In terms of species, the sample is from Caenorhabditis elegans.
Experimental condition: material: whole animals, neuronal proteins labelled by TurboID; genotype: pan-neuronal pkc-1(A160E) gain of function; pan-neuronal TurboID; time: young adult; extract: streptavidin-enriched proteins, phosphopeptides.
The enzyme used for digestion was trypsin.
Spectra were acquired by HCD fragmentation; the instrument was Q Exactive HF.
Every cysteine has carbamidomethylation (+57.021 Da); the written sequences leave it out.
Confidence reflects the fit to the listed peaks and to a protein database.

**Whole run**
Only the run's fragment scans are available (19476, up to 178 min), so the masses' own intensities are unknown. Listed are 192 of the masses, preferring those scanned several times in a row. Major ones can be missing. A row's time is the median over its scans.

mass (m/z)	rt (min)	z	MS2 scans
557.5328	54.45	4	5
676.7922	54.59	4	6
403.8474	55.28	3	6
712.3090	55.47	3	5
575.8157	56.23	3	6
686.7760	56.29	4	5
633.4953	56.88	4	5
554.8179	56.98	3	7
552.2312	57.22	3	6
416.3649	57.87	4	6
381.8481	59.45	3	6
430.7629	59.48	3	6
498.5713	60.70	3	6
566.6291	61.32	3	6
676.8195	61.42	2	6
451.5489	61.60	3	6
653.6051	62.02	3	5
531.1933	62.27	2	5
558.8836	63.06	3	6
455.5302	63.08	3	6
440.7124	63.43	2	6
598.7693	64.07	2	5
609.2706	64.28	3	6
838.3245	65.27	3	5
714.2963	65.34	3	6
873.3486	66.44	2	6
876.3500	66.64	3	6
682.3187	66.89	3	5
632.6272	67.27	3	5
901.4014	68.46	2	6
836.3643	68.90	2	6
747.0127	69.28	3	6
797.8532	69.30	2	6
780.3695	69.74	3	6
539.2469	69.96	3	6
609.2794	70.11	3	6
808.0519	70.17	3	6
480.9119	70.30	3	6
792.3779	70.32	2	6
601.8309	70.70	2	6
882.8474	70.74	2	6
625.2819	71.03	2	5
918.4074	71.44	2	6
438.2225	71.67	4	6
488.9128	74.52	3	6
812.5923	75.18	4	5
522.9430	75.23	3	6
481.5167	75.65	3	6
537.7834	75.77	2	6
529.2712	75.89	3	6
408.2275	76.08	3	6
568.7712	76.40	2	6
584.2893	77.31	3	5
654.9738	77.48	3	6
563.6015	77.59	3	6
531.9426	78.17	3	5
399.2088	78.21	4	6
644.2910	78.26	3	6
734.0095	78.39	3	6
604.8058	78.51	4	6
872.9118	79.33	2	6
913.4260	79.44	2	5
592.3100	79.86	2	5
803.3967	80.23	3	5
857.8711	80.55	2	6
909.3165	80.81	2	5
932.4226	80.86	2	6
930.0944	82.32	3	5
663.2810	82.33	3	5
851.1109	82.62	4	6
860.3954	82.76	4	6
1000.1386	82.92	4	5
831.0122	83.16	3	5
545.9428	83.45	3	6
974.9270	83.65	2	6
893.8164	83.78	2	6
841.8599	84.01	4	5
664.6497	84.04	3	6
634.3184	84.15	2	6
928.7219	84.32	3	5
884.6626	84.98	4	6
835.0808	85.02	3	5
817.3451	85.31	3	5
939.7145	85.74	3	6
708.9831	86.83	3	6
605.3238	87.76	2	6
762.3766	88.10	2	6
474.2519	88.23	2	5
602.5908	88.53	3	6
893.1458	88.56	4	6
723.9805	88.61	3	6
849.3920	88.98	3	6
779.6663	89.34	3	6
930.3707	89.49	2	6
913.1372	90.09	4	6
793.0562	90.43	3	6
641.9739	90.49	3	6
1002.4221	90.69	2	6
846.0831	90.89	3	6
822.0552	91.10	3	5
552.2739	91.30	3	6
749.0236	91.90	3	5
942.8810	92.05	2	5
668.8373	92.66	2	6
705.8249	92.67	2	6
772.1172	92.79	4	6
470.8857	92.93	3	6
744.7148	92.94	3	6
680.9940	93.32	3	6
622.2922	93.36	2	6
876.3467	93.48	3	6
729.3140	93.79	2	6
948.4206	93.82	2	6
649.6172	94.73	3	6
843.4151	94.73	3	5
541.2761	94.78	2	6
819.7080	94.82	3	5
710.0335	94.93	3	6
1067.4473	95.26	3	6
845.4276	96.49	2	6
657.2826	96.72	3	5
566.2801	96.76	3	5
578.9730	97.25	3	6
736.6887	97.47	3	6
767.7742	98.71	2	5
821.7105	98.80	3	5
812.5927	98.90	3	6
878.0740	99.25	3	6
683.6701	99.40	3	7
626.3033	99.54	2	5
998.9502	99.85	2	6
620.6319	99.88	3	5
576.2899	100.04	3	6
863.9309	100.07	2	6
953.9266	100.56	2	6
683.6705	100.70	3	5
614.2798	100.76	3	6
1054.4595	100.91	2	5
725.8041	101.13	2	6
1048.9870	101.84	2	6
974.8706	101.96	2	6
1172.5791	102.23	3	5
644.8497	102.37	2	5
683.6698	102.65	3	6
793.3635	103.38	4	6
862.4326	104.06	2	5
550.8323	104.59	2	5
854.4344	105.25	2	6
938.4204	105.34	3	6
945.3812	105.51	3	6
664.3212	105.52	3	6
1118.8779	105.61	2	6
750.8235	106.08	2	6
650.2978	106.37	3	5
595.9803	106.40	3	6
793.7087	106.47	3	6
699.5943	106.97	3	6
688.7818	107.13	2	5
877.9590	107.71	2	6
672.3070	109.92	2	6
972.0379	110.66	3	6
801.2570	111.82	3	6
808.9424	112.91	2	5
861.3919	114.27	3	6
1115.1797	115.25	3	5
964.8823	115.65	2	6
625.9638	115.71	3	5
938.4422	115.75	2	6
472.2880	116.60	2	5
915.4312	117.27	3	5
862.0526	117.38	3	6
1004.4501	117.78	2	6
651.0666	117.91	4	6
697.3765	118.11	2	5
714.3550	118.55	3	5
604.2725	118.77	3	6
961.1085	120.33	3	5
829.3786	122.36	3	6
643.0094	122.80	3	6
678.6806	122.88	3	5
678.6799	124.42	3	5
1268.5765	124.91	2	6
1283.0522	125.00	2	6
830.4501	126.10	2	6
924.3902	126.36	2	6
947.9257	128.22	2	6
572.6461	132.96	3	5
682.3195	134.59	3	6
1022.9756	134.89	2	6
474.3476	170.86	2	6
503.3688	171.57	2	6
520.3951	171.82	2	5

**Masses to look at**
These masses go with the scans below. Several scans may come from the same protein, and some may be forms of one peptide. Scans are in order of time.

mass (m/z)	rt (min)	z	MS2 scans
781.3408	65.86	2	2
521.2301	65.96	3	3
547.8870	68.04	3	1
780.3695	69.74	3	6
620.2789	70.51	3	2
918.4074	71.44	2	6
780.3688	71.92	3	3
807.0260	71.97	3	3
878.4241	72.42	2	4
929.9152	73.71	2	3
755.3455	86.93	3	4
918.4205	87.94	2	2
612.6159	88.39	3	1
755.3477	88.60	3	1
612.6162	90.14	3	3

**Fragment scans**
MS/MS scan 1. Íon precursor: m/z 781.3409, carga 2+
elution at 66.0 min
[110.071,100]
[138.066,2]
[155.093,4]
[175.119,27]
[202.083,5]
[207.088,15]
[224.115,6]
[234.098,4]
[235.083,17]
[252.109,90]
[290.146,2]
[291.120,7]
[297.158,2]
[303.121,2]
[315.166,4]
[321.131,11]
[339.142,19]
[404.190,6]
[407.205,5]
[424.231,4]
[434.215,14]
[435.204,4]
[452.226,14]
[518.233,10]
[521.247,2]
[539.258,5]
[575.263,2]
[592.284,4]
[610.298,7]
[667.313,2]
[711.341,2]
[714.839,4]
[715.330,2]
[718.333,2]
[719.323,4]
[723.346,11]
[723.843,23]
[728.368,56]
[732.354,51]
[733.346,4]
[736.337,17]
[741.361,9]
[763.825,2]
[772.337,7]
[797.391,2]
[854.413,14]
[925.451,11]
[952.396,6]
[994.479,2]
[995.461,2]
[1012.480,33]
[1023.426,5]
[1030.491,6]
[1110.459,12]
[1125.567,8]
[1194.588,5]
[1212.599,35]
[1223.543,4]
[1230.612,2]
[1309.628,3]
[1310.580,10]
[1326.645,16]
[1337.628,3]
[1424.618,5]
Putative peptide: HNSISAGS[+79.9663]PLNNDR (prob. 0.99)
Peaks accounted for: y1 175.119, y2 290.146, y3 404.190, y4 518.233, y6 728.368, y8 952.396, y9 1023.426, y10 1110.459, y11 1223.543, y12 1310.580, y13 1424.618, b2 252.109, b3 339.142, b4 452.226, b5 539.258, b6 610.298, b7 667.313, y6-17 711.341, y7-98 797.391, y8-98 854.413, y9-98 925.451, y10-98 1012.480, y11-98 1125.567, y12-98 1212.599, y13-98 1326.645, b2-18 234.098, b2-17 235.083, b3-18 321.131, b4-18 434.215, b4-17 435.204, b5-18 521.247, b6-18 592.284, b8-98 736.337, a2 224.115, a4 424.231, p-98^2 732.354, p-18^2 772.337, int(NS) 202.083, int(NSI-18) 297.158, int(NSI) 315.166, imm(H) 110.071

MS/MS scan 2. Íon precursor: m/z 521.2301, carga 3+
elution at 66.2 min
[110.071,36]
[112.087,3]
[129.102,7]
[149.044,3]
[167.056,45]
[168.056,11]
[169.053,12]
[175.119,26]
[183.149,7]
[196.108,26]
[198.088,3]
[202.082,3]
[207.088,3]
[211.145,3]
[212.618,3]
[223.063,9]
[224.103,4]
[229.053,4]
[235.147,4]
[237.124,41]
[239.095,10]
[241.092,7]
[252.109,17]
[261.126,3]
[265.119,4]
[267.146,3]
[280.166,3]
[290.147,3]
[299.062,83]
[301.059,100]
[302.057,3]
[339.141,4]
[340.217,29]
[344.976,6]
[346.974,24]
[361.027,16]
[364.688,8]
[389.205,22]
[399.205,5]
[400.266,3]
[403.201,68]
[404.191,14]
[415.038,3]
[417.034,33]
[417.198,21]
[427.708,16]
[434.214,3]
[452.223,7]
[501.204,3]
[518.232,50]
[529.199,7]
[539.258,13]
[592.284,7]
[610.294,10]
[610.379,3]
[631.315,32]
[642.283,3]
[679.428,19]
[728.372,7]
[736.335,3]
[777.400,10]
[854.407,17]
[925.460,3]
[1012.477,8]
The same neutral mass as scan 1, in a different charge state and at about the same time. Shared peaks include scan 1's b4, b5, b6, y1, y2, y3, y4 and y6.
Putative peptide: HNSISAGS[+79.9663]PLNNDR (prob. 0.99)
Peaks accounted for: y1 175.119, y2 290.147, y3 404.191, y4 518.232, y5 631.315, y6 728.372, y6^2 364.688, b2 252.109, b3 339.141, b4 452.223, b5 539.258, b6 610.294, y4-17 501.204, y8-98 854.407, y8-98^2 427.708, y9-98 925.460, y10-98 1012.477, b4-18 434.214, b5-18^2 261.126, b6-18 592.284, b8-98 736.335, b9-98^2 417.198, imm(H) 110.071, imm(R-17) 112.087

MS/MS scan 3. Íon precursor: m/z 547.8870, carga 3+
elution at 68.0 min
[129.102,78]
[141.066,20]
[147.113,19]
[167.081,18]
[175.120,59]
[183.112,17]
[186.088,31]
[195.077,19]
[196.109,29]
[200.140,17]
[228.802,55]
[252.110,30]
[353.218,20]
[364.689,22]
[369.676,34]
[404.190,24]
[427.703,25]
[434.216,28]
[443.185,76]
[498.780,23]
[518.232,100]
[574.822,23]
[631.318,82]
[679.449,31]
Putative peptide: HNS[+79.9663]ISAGS[+79.9663]PLNNDR (prob. 0.45) or HNSIS[+79.9663]AGS[+79.9663]PLNNDR (prob. 0.35) or HNS[+79.9663]IS[+79.9663]AGSPLNNDR (prob. 0.15)
Too few site-determining ions to place the modification firmly.
Peaks accounted for (best match): y1 175.120, y3 404.190, y4 518.232, y5 631.318, y6^2 364.689, b2 252.110, b4-98 434.216

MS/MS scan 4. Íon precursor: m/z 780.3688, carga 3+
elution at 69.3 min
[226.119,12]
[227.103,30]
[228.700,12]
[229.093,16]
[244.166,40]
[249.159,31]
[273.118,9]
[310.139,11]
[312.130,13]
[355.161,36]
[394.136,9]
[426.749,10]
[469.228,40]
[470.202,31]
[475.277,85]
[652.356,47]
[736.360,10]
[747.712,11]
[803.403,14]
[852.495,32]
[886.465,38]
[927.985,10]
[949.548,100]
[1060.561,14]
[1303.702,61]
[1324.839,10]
Putative peptide: SANNT[+79.9663]PELEPGAEPPQKSPAPK (prob. 0.85)
Peaks accounted for: y2 244.166, y8 852.495, y8^2 426.749, y9 949.548, y9^2 475.277, y13 1303.702, y13^2 652.356, y17^2 886.465, b3 273.118, y18-98^2 927.985, b5-98 470.202, p-98^3 747.712, int(PQ) 226.119, int(PE) 227.103, int(NN) 229.093, int(EPGA) 355.161, int(PELE) 469.228

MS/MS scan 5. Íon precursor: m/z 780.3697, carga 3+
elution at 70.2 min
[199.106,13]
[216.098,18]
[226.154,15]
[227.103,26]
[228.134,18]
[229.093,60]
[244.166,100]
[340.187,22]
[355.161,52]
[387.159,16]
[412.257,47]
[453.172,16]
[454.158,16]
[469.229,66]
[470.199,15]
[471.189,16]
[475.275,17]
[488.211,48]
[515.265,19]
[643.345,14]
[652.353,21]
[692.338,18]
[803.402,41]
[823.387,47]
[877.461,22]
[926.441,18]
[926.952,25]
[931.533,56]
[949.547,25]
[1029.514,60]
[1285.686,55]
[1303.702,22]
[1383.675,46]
Putative peptide: SANNTPELEPGAEPPQKS[+79.9663]PAPK (prob. 0.90)
Peaks accounted for: y2 244.166, y4 412.257, y9 1029.514, y9^2 515.265, y13 1383.675, y13^2 692.338, y17^2 926.441, b4 387.159, b5 488.211, y2-18 226.154, y9-98 931.533, y13-98 1285.686, y13-98^2 643.345, y17-98^2 877.461, b5-18 470.199, b5-17 471.189, int(TP) 199.106, int(NT) 216.098, int(PE) 227.103, int(NN) 229.093, int(PEL) 340.187, int(EPGA) 355.161, int(PELE) 469.229

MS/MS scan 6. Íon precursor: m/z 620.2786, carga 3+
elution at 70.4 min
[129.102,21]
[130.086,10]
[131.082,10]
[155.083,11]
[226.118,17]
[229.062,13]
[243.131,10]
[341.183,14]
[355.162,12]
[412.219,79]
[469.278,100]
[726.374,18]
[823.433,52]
Putative peptide: SANNT[+79.9663]PELEPGAEPPQK (prob. 0.50) or S[+79.9663]ANNTPELEPGAEPPQK (prob. 0.10)
Too few site-determining ions to place the modification firmly.
Peaks accounted for (best match): y4 469.278, y7 726.374, y8 823.433, y8^2 412.219, y1-18 129.102, y1-17 130.086, a2 131.082, int(PG) 155.083, int(PQ) 226.118, int(EPGA) 355.162

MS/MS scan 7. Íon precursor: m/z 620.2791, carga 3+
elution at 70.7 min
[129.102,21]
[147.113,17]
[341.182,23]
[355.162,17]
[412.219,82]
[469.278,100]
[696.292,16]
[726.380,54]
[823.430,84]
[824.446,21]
Relative to scan 4, the neutral mass is about 480.27 Da lighter. Moved by the same mass, divided by the ion's charge: that scan's y9 to 469.278 (y4 here), y13 to 823.430 (y8 here), y13^2 to 412.219 (y8^2 here).
Putative peptide: SANNT[+79.9663]PELEPGAEPPQK (prob. 0.70) or S[+79.9663]ANNTPELEPGAEPPQK (prob. 0.20)
Too few site-determining ions to place the modification firmly.
Peaks accounted for (best match): y1 147.113, y4 469.278, y7 726.380, y8 823.430, y8^2 412.219, y1-18 129.102, b7-98 696.292, int(EPGA) 355.162

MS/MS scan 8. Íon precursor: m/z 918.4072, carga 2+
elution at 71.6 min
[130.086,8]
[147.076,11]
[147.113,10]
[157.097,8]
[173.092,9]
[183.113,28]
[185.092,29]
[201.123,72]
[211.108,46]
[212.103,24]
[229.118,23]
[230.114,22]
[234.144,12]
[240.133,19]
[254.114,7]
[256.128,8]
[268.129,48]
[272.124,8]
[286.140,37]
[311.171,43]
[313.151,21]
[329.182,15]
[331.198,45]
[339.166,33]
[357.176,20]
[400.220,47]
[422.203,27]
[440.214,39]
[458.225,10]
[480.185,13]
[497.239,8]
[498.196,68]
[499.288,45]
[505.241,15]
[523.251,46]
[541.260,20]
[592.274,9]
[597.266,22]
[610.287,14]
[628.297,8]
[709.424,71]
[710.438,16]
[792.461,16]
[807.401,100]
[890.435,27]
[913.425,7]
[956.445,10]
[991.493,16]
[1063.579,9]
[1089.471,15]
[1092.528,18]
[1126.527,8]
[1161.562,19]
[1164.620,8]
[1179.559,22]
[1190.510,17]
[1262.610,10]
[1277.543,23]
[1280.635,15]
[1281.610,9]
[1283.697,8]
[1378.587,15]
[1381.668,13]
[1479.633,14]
Putative peptide: EVGATTSTTT[+79.9663]PIVS[+79.9663]PSK (prob. 0.95)
Peaks accounted for: y1 147.113, y2 234.144, y3 331.198, y4 498.196, y5 597.266, y7 807.401, y9 1089.471, y10 1190.510, y11 1277.543, y12 1378.587, y13 1479.633, b2 229.118, b3 286.140, b4 357.176, b5 458.225, y1-17 130.086, y4-98 400.220, y4-18 480.185, y5-98 499.288, y7-98 709.424, y8-98 890.435, y9-98 991.493, y10-98 1092.528, y11-98 1179.559, y13-98 1381.668, b2-18 211.108, b3-18 268.129, b4-18 339.166, b5-18 440.214, b6-18 541.260, b7-18 628.297, a2 201.123, a4 329.182, int(VG) 157.097, int(AT) 173.092, int(PS) 185.092, int(GAT-18) 212.103, int(GAT) 230.114

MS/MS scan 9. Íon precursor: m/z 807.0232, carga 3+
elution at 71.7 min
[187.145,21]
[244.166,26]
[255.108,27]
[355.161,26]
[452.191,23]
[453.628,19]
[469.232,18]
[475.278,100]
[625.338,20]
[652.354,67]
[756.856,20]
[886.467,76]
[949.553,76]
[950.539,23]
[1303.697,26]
Compared with scan 4, this peptide measures about 79.96 Da heavier. Recurring here: that scan's y2, y9, y9^2, y13, y13^2 and y17^2.
Putative peptide: S[+79.9663]ANNT[+79.9663]PELEPGAEPPQKSPAPK (prob. 0.60)
Peaks accounted for: y2 244.166, y9 949.553, y9^2 475.278, y13 1303.697, y13^2 652.354, y17^2 886.467, b3-98 255.108, int(EPGA) 355.161, int(PELE) 469.232

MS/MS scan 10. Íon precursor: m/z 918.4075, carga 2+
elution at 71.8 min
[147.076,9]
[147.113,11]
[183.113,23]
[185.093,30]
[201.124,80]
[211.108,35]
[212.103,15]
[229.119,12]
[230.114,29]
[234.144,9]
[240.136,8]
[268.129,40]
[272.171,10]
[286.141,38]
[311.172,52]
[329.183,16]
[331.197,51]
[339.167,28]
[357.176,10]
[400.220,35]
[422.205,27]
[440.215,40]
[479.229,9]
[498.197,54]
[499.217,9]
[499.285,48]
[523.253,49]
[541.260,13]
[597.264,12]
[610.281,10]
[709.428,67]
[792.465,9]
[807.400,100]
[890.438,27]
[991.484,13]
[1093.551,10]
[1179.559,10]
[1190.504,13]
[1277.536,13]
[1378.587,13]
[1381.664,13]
The same precursor as scan 8 and at about the same time. Shared peaks include scan 8's y2, y3, y4, y5, y7, y10, y11 and y12.
Putative peptide: EVGATTSTTT[+79.9663]PIVS[+79.9663]PSK (prob. 0.95)
Peaks accounted for: y1 147.113, y2 234.144, y3 331.197, y4 498.197, y5 597.264, y7 807.400, y10 1190.504, y11 1277.536, y12 1378.587, b2 229.119, b3 286.141, b4 357.176, y4-98 400.220, y5-98 499.285, y7-98 709.428, y8-98 890.438, y9-98 991.484, y11-98 1179.559, y13-98 1381.664, b2-18 211.108, b3-18 268.129, b4-18 339.167, b5-18 440.215, b6-18 541.260, a2 201.124, a4 329.183, int(PS) 185.093, int(GAT-18) 212.103, int(GAT) 230.114

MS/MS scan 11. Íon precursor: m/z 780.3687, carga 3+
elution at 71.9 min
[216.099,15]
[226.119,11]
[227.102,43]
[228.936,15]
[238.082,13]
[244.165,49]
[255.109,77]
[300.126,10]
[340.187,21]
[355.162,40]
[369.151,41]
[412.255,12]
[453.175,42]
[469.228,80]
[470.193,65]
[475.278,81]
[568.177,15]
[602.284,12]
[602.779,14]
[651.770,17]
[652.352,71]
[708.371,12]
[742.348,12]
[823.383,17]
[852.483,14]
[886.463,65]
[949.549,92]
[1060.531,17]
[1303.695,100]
Same precursor as scan 4, but 3 min later. A modification may sit on another residue here, which would move the fragments between the two sites. Shared peaks include that scan's y2, y8, y9, y9^2, y13, y13^2 and y17^2.
Putative peptide: S[+79.9663]ANNTPELEPGAEPPQKSPAPK (prob. 0.90)
Peaks accounted for: y2 244.165, y4 412.255, y8 852.483, y9 949.549, y9^2 475.278, y13 1303.695, y13^2 652.352, y17^2 886.463, b5 568.177, b3-98 255.109, b4-98 369.151, b5-98 470.193, int(NT) 216.099, int(PQ) 226.119, int(PE) 227.102, int(PEL) 340.187, int(EPGA) 355.162, int(PELE) 469.228

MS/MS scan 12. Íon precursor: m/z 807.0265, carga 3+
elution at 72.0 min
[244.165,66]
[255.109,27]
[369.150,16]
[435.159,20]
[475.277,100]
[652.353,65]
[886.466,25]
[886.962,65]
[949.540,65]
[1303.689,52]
Compared with scan 4, this peptide measures about 79.97 Da heavier. The peaks in common include that scan's y2, y9, y9^2, y13, y13^2 and y17^2.
Putative peptide: S[+79.9663]ANNT[+79.9663]PELEPGAEPPQKSPAPK (prob. 0.90)
Peaks accounted for: y2 244.165, y9 949.540, y9^2 475.277, y13 1303.689, y13^2 652.353, y17^2 886.466, b3-98 255.109, b4-98 369.150

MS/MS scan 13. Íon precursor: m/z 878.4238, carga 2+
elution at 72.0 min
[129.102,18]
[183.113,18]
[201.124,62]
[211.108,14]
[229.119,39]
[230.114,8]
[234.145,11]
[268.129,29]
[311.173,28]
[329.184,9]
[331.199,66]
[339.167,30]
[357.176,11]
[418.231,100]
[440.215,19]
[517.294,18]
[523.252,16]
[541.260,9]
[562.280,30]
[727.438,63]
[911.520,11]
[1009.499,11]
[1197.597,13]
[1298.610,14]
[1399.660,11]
Compared with scan 8, this peptide measures about 79.97 Da lighter. Shared peaks include scan 8's b2, b4, y2 and y3. Shifted by that mass: scan 8's y4 to 418.231, y5 to 517.294, y7 to 727.438, y9 to 1009.499, y11 to 1197.597.
Putative peptide: EVGATTSTTT[+79.9663]PIVSPSK (prob. 0.70) or EVGATTSTT[+79.9663]TPIVSPSK (prob. 0.30)
Too few site-determining ions to place the modification firmly.
Peaks accounted for (best match): y2 234.145, y3 331.199, y4 418.231, y5 517.294, y7 727.438, y9 1009.499, y11 1197.597, y12 1298.610, y13 1399.660, b2 229.119, b4 357.176, y1-18 129.102, y9-98 911.520, b2-18 211.108, b3-18 268.129, b4-18 339.167, b5-18 440.215, b6-18 541.260, a2 201.124, a4 329.184, int(GAT) 230.114

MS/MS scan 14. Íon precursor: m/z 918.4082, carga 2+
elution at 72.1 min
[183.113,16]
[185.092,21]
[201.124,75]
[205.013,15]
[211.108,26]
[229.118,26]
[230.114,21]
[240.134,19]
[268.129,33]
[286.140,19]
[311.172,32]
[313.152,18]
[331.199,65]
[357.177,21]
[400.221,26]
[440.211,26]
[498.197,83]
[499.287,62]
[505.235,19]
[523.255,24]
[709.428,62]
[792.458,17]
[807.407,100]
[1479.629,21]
Putative peptide: EVGATTS[+79.9663]TTTPIVS[+79.9663]PSK (prob. 0.30) or EVGATT[+79.9663]STTTPIVS[+79.9663]PSK (prob. 0.20) or EVGATTST[+79.9663]TTPIVS[+79.9663]PSK (prob. 0.15) or EVGAT[+79.9663]TSTTTPIVS[+79.9663]PSK (prob. 0.10)
Too few site-determining ions to place the modification firmly.
Peaks accounted for (best match): y3 331.199, y4 498.197, y7 807.407, y13 1479.629, b2 229.118, b3 286.140, b4 357.177, y4-98 400.221, y5-98 499.287, y7-98 709.428, b2-18 211.108, b3-18 268.129, b5-18 440.211, a2 201.124, int(PS) 185.092, int(GAT) 230.114

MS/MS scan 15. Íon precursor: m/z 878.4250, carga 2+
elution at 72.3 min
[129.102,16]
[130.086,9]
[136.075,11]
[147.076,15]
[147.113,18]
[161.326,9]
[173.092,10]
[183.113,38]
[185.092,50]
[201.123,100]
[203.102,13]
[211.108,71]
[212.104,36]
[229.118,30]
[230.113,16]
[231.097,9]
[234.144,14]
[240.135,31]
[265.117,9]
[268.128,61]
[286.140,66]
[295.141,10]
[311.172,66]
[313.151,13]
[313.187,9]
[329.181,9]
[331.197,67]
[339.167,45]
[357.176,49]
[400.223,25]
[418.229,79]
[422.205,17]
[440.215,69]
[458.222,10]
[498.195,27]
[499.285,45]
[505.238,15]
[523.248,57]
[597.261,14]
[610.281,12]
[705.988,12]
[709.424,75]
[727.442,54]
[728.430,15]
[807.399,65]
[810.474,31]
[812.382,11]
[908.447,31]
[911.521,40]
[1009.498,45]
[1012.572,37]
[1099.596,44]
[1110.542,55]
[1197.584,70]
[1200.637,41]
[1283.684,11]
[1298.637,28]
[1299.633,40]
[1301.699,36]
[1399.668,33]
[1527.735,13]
Compared with scan 8, the neutral mass is about 79.96 Da lighter. Recurring here: scan 8's b4, b5, y1, y2, y3, y4, y5 and y7. Moved by the same mass: that scan's y9 to 1009.498, y10 to 1110.542, y11 to 1197.584, y13 to 1399.668.
Putative peptide: EVGATTSTTTPIVS[+79.9663]PSK (prob. 0.99)
Peaks accounted for: y1 147.113, y2 234.144, y3 331.197, y4 498.195, y5 597.261, y7 807.399, y8 908.447, y9 1009.498, y10 1110.542, y11 1197.584, y13 1399.668, y15 1527.735, b2 229.118, b3 286.140, b4 357.176, b5 458.222, y1-18 129.102, y1-17 130.086, y3-18 313.187, y4-98 400.223, y5-98 499.285, y7-98 709.424, y8-98 810.474, y9-98 911.521, y10-98 1012.572, y11-98 1099.596, y12-98 1200.637, y13-98 1301.699, b2-18 211.108, b3-18 268.128, b4-18 339.167, b5-18 440.215, a2 201.123, a4 329.181, int(AT) 173.092, int(PS) 185.092, int(TT) 203.102, int(GAT-18) 212.104, int(GAT) 230.113

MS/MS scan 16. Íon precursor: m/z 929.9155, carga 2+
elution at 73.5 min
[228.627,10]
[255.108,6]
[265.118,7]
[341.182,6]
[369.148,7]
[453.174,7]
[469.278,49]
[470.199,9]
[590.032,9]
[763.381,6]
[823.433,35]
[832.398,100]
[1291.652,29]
Putative peptide: S[+79.9663]ANNTPELEPGAEPPQK (prob. 0.65) or SANNT[+79.9663]PELEPGAEPPQK (prob. 0.25)
Too few site-determining ions to place the modification firmly.
Peaks accounted for (best match): y4 469.278, y8 823.433, y12 1291.652, b3-98 255.108, b4-98 369.148, b5-98 470.199

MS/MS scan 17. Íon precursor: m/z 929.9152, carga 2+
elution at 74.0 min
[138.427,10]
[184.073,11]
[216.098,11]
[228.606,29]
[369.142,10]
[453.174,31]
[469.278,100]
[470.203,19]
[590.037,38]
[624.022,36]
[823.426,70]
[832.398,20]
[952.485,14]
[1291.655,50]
Putative peptide: SANNT[+79.9663]PELEPGAEPPQK (prob. 0.65) or S[+79.9663]ANNTPELEPGAEPPQK (prob. 0.25)
Too few site-determining ions to place the modification firmly.
Peaks accounted for (best match): y4 469.278, y8 823.426, y9 952.485, y12 1291.655, b5-98 470.203

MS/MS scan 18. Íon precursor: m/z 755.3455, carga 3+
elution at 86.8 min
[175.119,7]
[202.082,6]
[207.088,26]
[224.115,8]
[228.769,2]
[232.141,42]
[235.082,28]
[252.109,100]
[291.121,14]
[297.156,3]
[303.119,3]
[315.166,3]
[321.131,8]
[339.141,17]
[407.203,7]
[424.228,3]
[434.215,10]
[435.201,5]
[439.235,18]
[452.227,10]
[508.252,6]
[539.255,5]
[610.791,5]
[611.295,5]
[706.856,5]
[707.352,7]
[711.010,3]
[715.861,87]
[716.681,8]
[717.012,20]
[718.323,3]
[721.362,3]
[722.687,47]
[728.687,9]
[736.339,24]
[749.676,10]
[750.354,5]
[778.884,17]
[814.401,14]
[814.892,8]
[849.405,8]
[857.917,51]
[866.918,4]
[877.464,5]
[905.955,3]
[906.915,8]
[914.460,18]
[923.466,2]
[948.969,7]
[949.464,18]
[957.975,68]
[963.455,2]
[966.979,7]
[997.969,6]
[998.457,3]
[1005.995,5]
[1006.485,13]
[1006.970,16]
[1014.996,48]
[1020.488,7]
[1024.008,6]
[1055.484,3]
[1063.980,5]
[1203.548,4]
Compared with scan 2, the neutral mass is about 702.35 Da heavier. Recurring here: scan 2's b2, b3, b4, b5 and y1. Moved by the same mass, divided by the ion's charge: that scan's y6^2 to 715.861 (y12^2 here).
Putative peptide: HNSISAGS[+79.9663]PLNNDRNVFEGR (prob. 0.99)
Peaks accounted for: y1 175.119, y2 232.141, y4 508.252, y6 721.362, y7 877.464, y7^2 439.235, y10^2 610.791, y12^2 715.861, y17^2 963.455, y18^2 1006.970, y19^2 1063.980, b2 252.109, b3 339.141, b4 452.227, b5 539.255, y10-17 1203.548, y12-18^2 706.856, y12-17^2 707.352, y14-98^2 778.884, y15-98^2 814.401, y16-98^2 857.917, y17-98^2 914.460, y18-98^2 957.975, y18-17^2 998.457, y19-98^2 1014.996, b2-17 235.082, b3-18 321.131, b4-18 434.215, b4-17 435.201, b8-98 736.339, a2 224.115, a4 424.228, p-98^3 722.687, p-17^3 749.676, int(NS) 202.082, int(NSI-18) 297.156, int(NSI) 315.166, y10^2 13C 611.295

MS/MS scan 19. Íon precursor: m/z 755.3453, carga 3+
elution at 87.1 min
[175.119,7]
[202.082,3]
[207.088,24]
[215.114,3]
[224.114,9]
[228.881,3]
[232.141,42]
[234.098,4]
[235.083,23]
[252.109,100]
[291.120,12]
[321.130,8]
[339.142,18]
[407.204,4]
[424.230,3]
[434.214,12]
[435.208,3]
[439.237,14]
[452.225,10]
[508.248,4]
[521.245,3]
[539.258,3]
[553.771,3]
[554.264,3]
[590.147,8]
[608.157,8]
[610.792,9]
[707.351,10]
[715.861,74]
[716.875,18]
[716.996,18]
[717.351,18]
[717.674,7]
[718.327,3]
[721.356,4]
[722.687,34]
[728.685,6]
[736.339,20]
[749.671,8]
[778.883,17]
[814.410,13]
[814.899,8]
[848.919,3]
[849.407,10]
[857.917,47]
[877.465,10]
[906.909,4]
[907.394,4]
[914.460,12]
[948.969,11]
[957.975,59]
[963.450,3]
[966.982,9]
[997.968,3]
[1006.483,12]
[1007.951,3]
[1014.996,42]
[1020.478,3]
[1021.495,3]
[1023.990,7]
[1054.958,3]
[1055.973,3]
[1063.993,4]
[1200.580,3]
Same precursor as scan 18 and at about the same time. Shared peaks include scan 18's y4, y6, y7, y7^2, y10^2, y12^2, y17^2 and y19^2.
Putative peptide: HNSISAGS[+79.9663]PLNNDRNVFEGR (prob. 0.99)
Peaks accounted for: y1 175.119, y2 232.141, y4 508.248, y6 721.356, y7 877.465, y7^2 439.237, y9^2 553.771, y10^2 610.792, y12^2 715.861, y16^2 906.909, y17^2 963.450, y19^2 1063.993, b2 252.109, b3 339.142, b4 452.225, b5 539.258, y2-17 215.114, y12-17^2 707.351, y14-98^2 778.883, y16-98^2 857.917, y17-98^2 914.460, y18-98^2 957.975, y18-18^2 997.968, y19-98^2 1014.996, b2-18 234.098, b2-17 235.083, b3-18 321.130, b4-18 434.214, b5-18 521.245, b8-98 736.339, b18-18^2 1007.951, a2 224.114, a4 424.230, p-98^3 722.687, p-17^3 749.671, int(NS) 202.082

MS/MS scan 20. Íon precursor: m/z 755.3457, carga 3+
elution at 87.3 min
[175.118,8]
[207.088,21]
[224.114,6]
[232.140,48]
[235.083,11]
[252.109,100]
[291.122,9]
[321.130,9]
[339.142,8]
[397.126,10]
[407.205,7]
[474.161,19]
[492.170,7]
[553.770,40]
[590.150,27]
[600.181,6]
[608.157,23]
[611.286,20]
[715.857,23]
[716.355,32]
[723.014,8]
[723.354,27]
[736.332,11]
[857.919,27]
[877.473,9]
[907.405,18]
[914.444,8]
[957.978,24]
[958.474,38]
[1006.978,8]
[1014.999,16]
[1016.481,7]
The same precursor as scan 18. Recurring here: that scan's b2, b3, y1, y2, y7 and y12^2.
Putative peptide: HNSISAGS[+79.9663]PLNNDRNVFEGR (prob. 0.75) or HNSIS[+79.9663]AGSPLNNDRNVFEGR (prob. 0.20)
Too few site-determining ions to place the modification firmly.
Peaks accounted for (best match): y1 175.118, y2 232.140, y7 877.473, y9^2 553.770, y12^2 715.857, b2 252.109, b3 339.142, y16-98^2 857.919, y18-98^2 957.978, y19-98^2 1014.999, b2-17 235.083, b3-18 321.130, b8-98 736.332, b14-98^2 723.354, a2 224.114, y12^2 13C 716.355, y18-98^2 13C 958.474

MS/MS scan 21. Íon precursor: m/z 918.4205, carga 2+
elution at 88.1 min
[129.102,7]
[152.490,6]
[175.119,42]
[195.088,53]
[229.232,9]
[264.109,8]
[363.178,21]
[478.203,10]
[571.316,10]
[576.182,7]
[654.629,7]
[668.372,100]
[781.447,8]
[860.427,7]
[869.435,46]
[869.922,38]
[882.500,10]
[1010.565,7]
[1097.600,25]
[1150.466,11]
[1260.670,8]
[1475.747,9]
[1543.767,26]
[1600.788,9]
Putative peptide: HGS[+79.9663]VDYSQTLPPAIDR (prob. 0.99)
Peaks accounted for: y1 175.119, y5 571.316, y6 668.372, y7 781.447, y8 882.500, y9 1010.565, y10 1097.600, y11 1260.670, b2 195.088, b5 576.182, y14-98 1543.767, y15-98 1600.788, b3-98 264.109, b4-98 363.178, b5-98 478.203, b10-18 1150.466, p-98^2 869.435

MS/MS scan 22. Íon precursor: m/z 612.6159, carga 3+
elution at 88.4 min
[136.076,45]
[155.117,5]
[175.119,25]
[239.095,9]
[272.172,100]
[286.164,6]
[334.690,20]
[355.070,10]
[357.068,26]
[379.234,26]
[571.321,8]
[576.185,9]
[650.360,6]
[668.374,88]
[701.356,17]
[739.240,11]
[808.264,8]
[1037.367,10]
Same neutral mass as scan 21, in a different charge state and at about the same time. The peaks in common include that scan's b5, y1, y5 and y6.
Putative peptide: HGS[+79.9663]VDYSQTLPPAIDR (prob. 0.70) or HGSVDY[+79.9663]SQTLPPAIDR (prob. 0.15)
Too few site-determining ions to place the modification firmly.
Peaks accounted for (best match): y1 175.119, y5 571.321, y5^2 286.164, y6 668.374, y6^2 334.690, b5 576.185, b6 739.240, y6-18 650.360, b7-18 808.264, b9-18 1037.367, int(LPPA) 379.234, imm(Y) 136.076

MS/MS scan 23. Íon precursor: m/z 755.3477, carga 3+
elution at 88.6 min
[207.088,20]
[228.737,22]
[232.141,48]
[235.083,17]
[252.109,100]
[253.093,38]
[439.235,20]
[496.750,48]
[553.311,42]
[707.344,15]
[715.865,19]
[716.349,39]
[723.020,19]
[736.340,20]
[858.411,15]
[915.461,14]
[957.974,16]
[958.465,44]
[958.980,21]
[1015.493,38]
Putative peptide: HNSISAGS[+79.9663]PLNNDRNVFEGR (prob. 0.45) or HNS[+79.9663]ISAGSPLNNDRNVFEGR (prob. 0.20) or HNSIS[+79.9663]AGSPLNNDRNVFEGR (prob. 0.20)
Too few site-determining ions to place the modification firmly.
Peaks accounted for (best match): y2 232.141, y7^2 439.235, y8^2 496.750, y12^2 715.865, b2 252.109, y12-17^2 707.344, y18-98^2 957.974, b2-17 235.083, b8-98 736.340

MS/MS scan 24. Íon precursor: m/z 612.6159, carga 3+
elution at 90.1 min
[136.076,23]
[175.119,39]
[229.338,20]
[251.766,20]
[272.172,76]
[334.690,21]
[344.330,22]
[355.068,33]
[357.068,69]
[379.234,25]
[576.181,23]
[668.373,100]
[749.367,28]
Putative peptide: HGS[+79.9663]VDYSQTLPPAIDR (prob. 0.45) or HGSVDY[+79.9663]SQTLPPAIDR (prob. 0.05)
Too few site-determining ions to place the modification firmly.
Peaks accounted for (best match): y1 175.119, y6 668.373, y6^2 334.690, b5 576.181, int(LPPA) 379.234, imm(Y) 136.076

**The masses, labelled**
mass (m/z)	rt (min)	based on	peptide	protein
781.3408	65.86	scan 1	HNSISAGS[+79.9663]PLNNDR	itsn-1
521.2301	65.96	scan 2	HNSISAGS[+79.9663]PLNNDR	itsn-1
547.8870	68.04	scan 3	HNS[+79.9663]ISAGS[+79.9663]PLNNDR (site uncertain)	itsn-1
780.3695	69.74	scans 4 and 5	SANNTPELEPGAEPPQKS[+79.9663]PAPK	itsn-1
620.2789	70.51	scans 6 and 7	SANNT[+79.9663]PELEPGAEPPQK (site uncertain)	itsn-1
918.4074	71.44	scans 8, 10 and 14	EVGATTSTTT[+79.9663]PIVS[+79.9663]PSK	itsn-1
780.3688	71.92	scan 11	S[+79.9663]ANNTPELEPGAEPPQKSPAPK	itsn-1
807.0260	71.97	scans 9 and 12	S[+79.9663]ANNT[+79.9663]PELEPGAEPPQKSPAPK	itsn-1
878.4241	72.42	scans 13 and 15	EVGATTSTTTPIVS[+79.9663]PSK	itsn-1
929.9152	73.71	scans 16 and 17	SANNT[+79.9663]PELEPGAEPPQK (site uncertain)	itsn-1
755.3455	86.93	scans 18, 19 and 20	HNSISAGS[+79.9663]PLNNDRNVFEGR	itsn-1
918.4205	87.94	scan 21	HGS[+79.9663]VDYSQTLPPAIDR	itsn-1
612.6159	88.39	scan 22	HGS[+79.9663]VDYSQTLPPAIDR (site uncertain)	itsn-1
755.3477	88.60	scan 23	HNSISAGS[+79.9663]PLNNDRNVFEGR (site uncertain)	itsn-1
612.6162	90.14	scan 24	HGS[+79.9663]VDYSQTLPPAIDR (only a guess)	itsn-1, if the peptide is right

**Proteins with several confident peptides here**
- Scans 1, 2, 3, 4, 5, 7, 8, 10, 11, 12, 13, 15, 16, 17, 18, 19, 20, 21, 22 and 23: 6 peptides of Intersectin-1 (itsn-1, A0A0K3AS36). These scans cover residues 109-124, 146-165, 268-289 and 838-854 of its 1087 residues. Scans 6, 9, 14 and 24 may belong here too.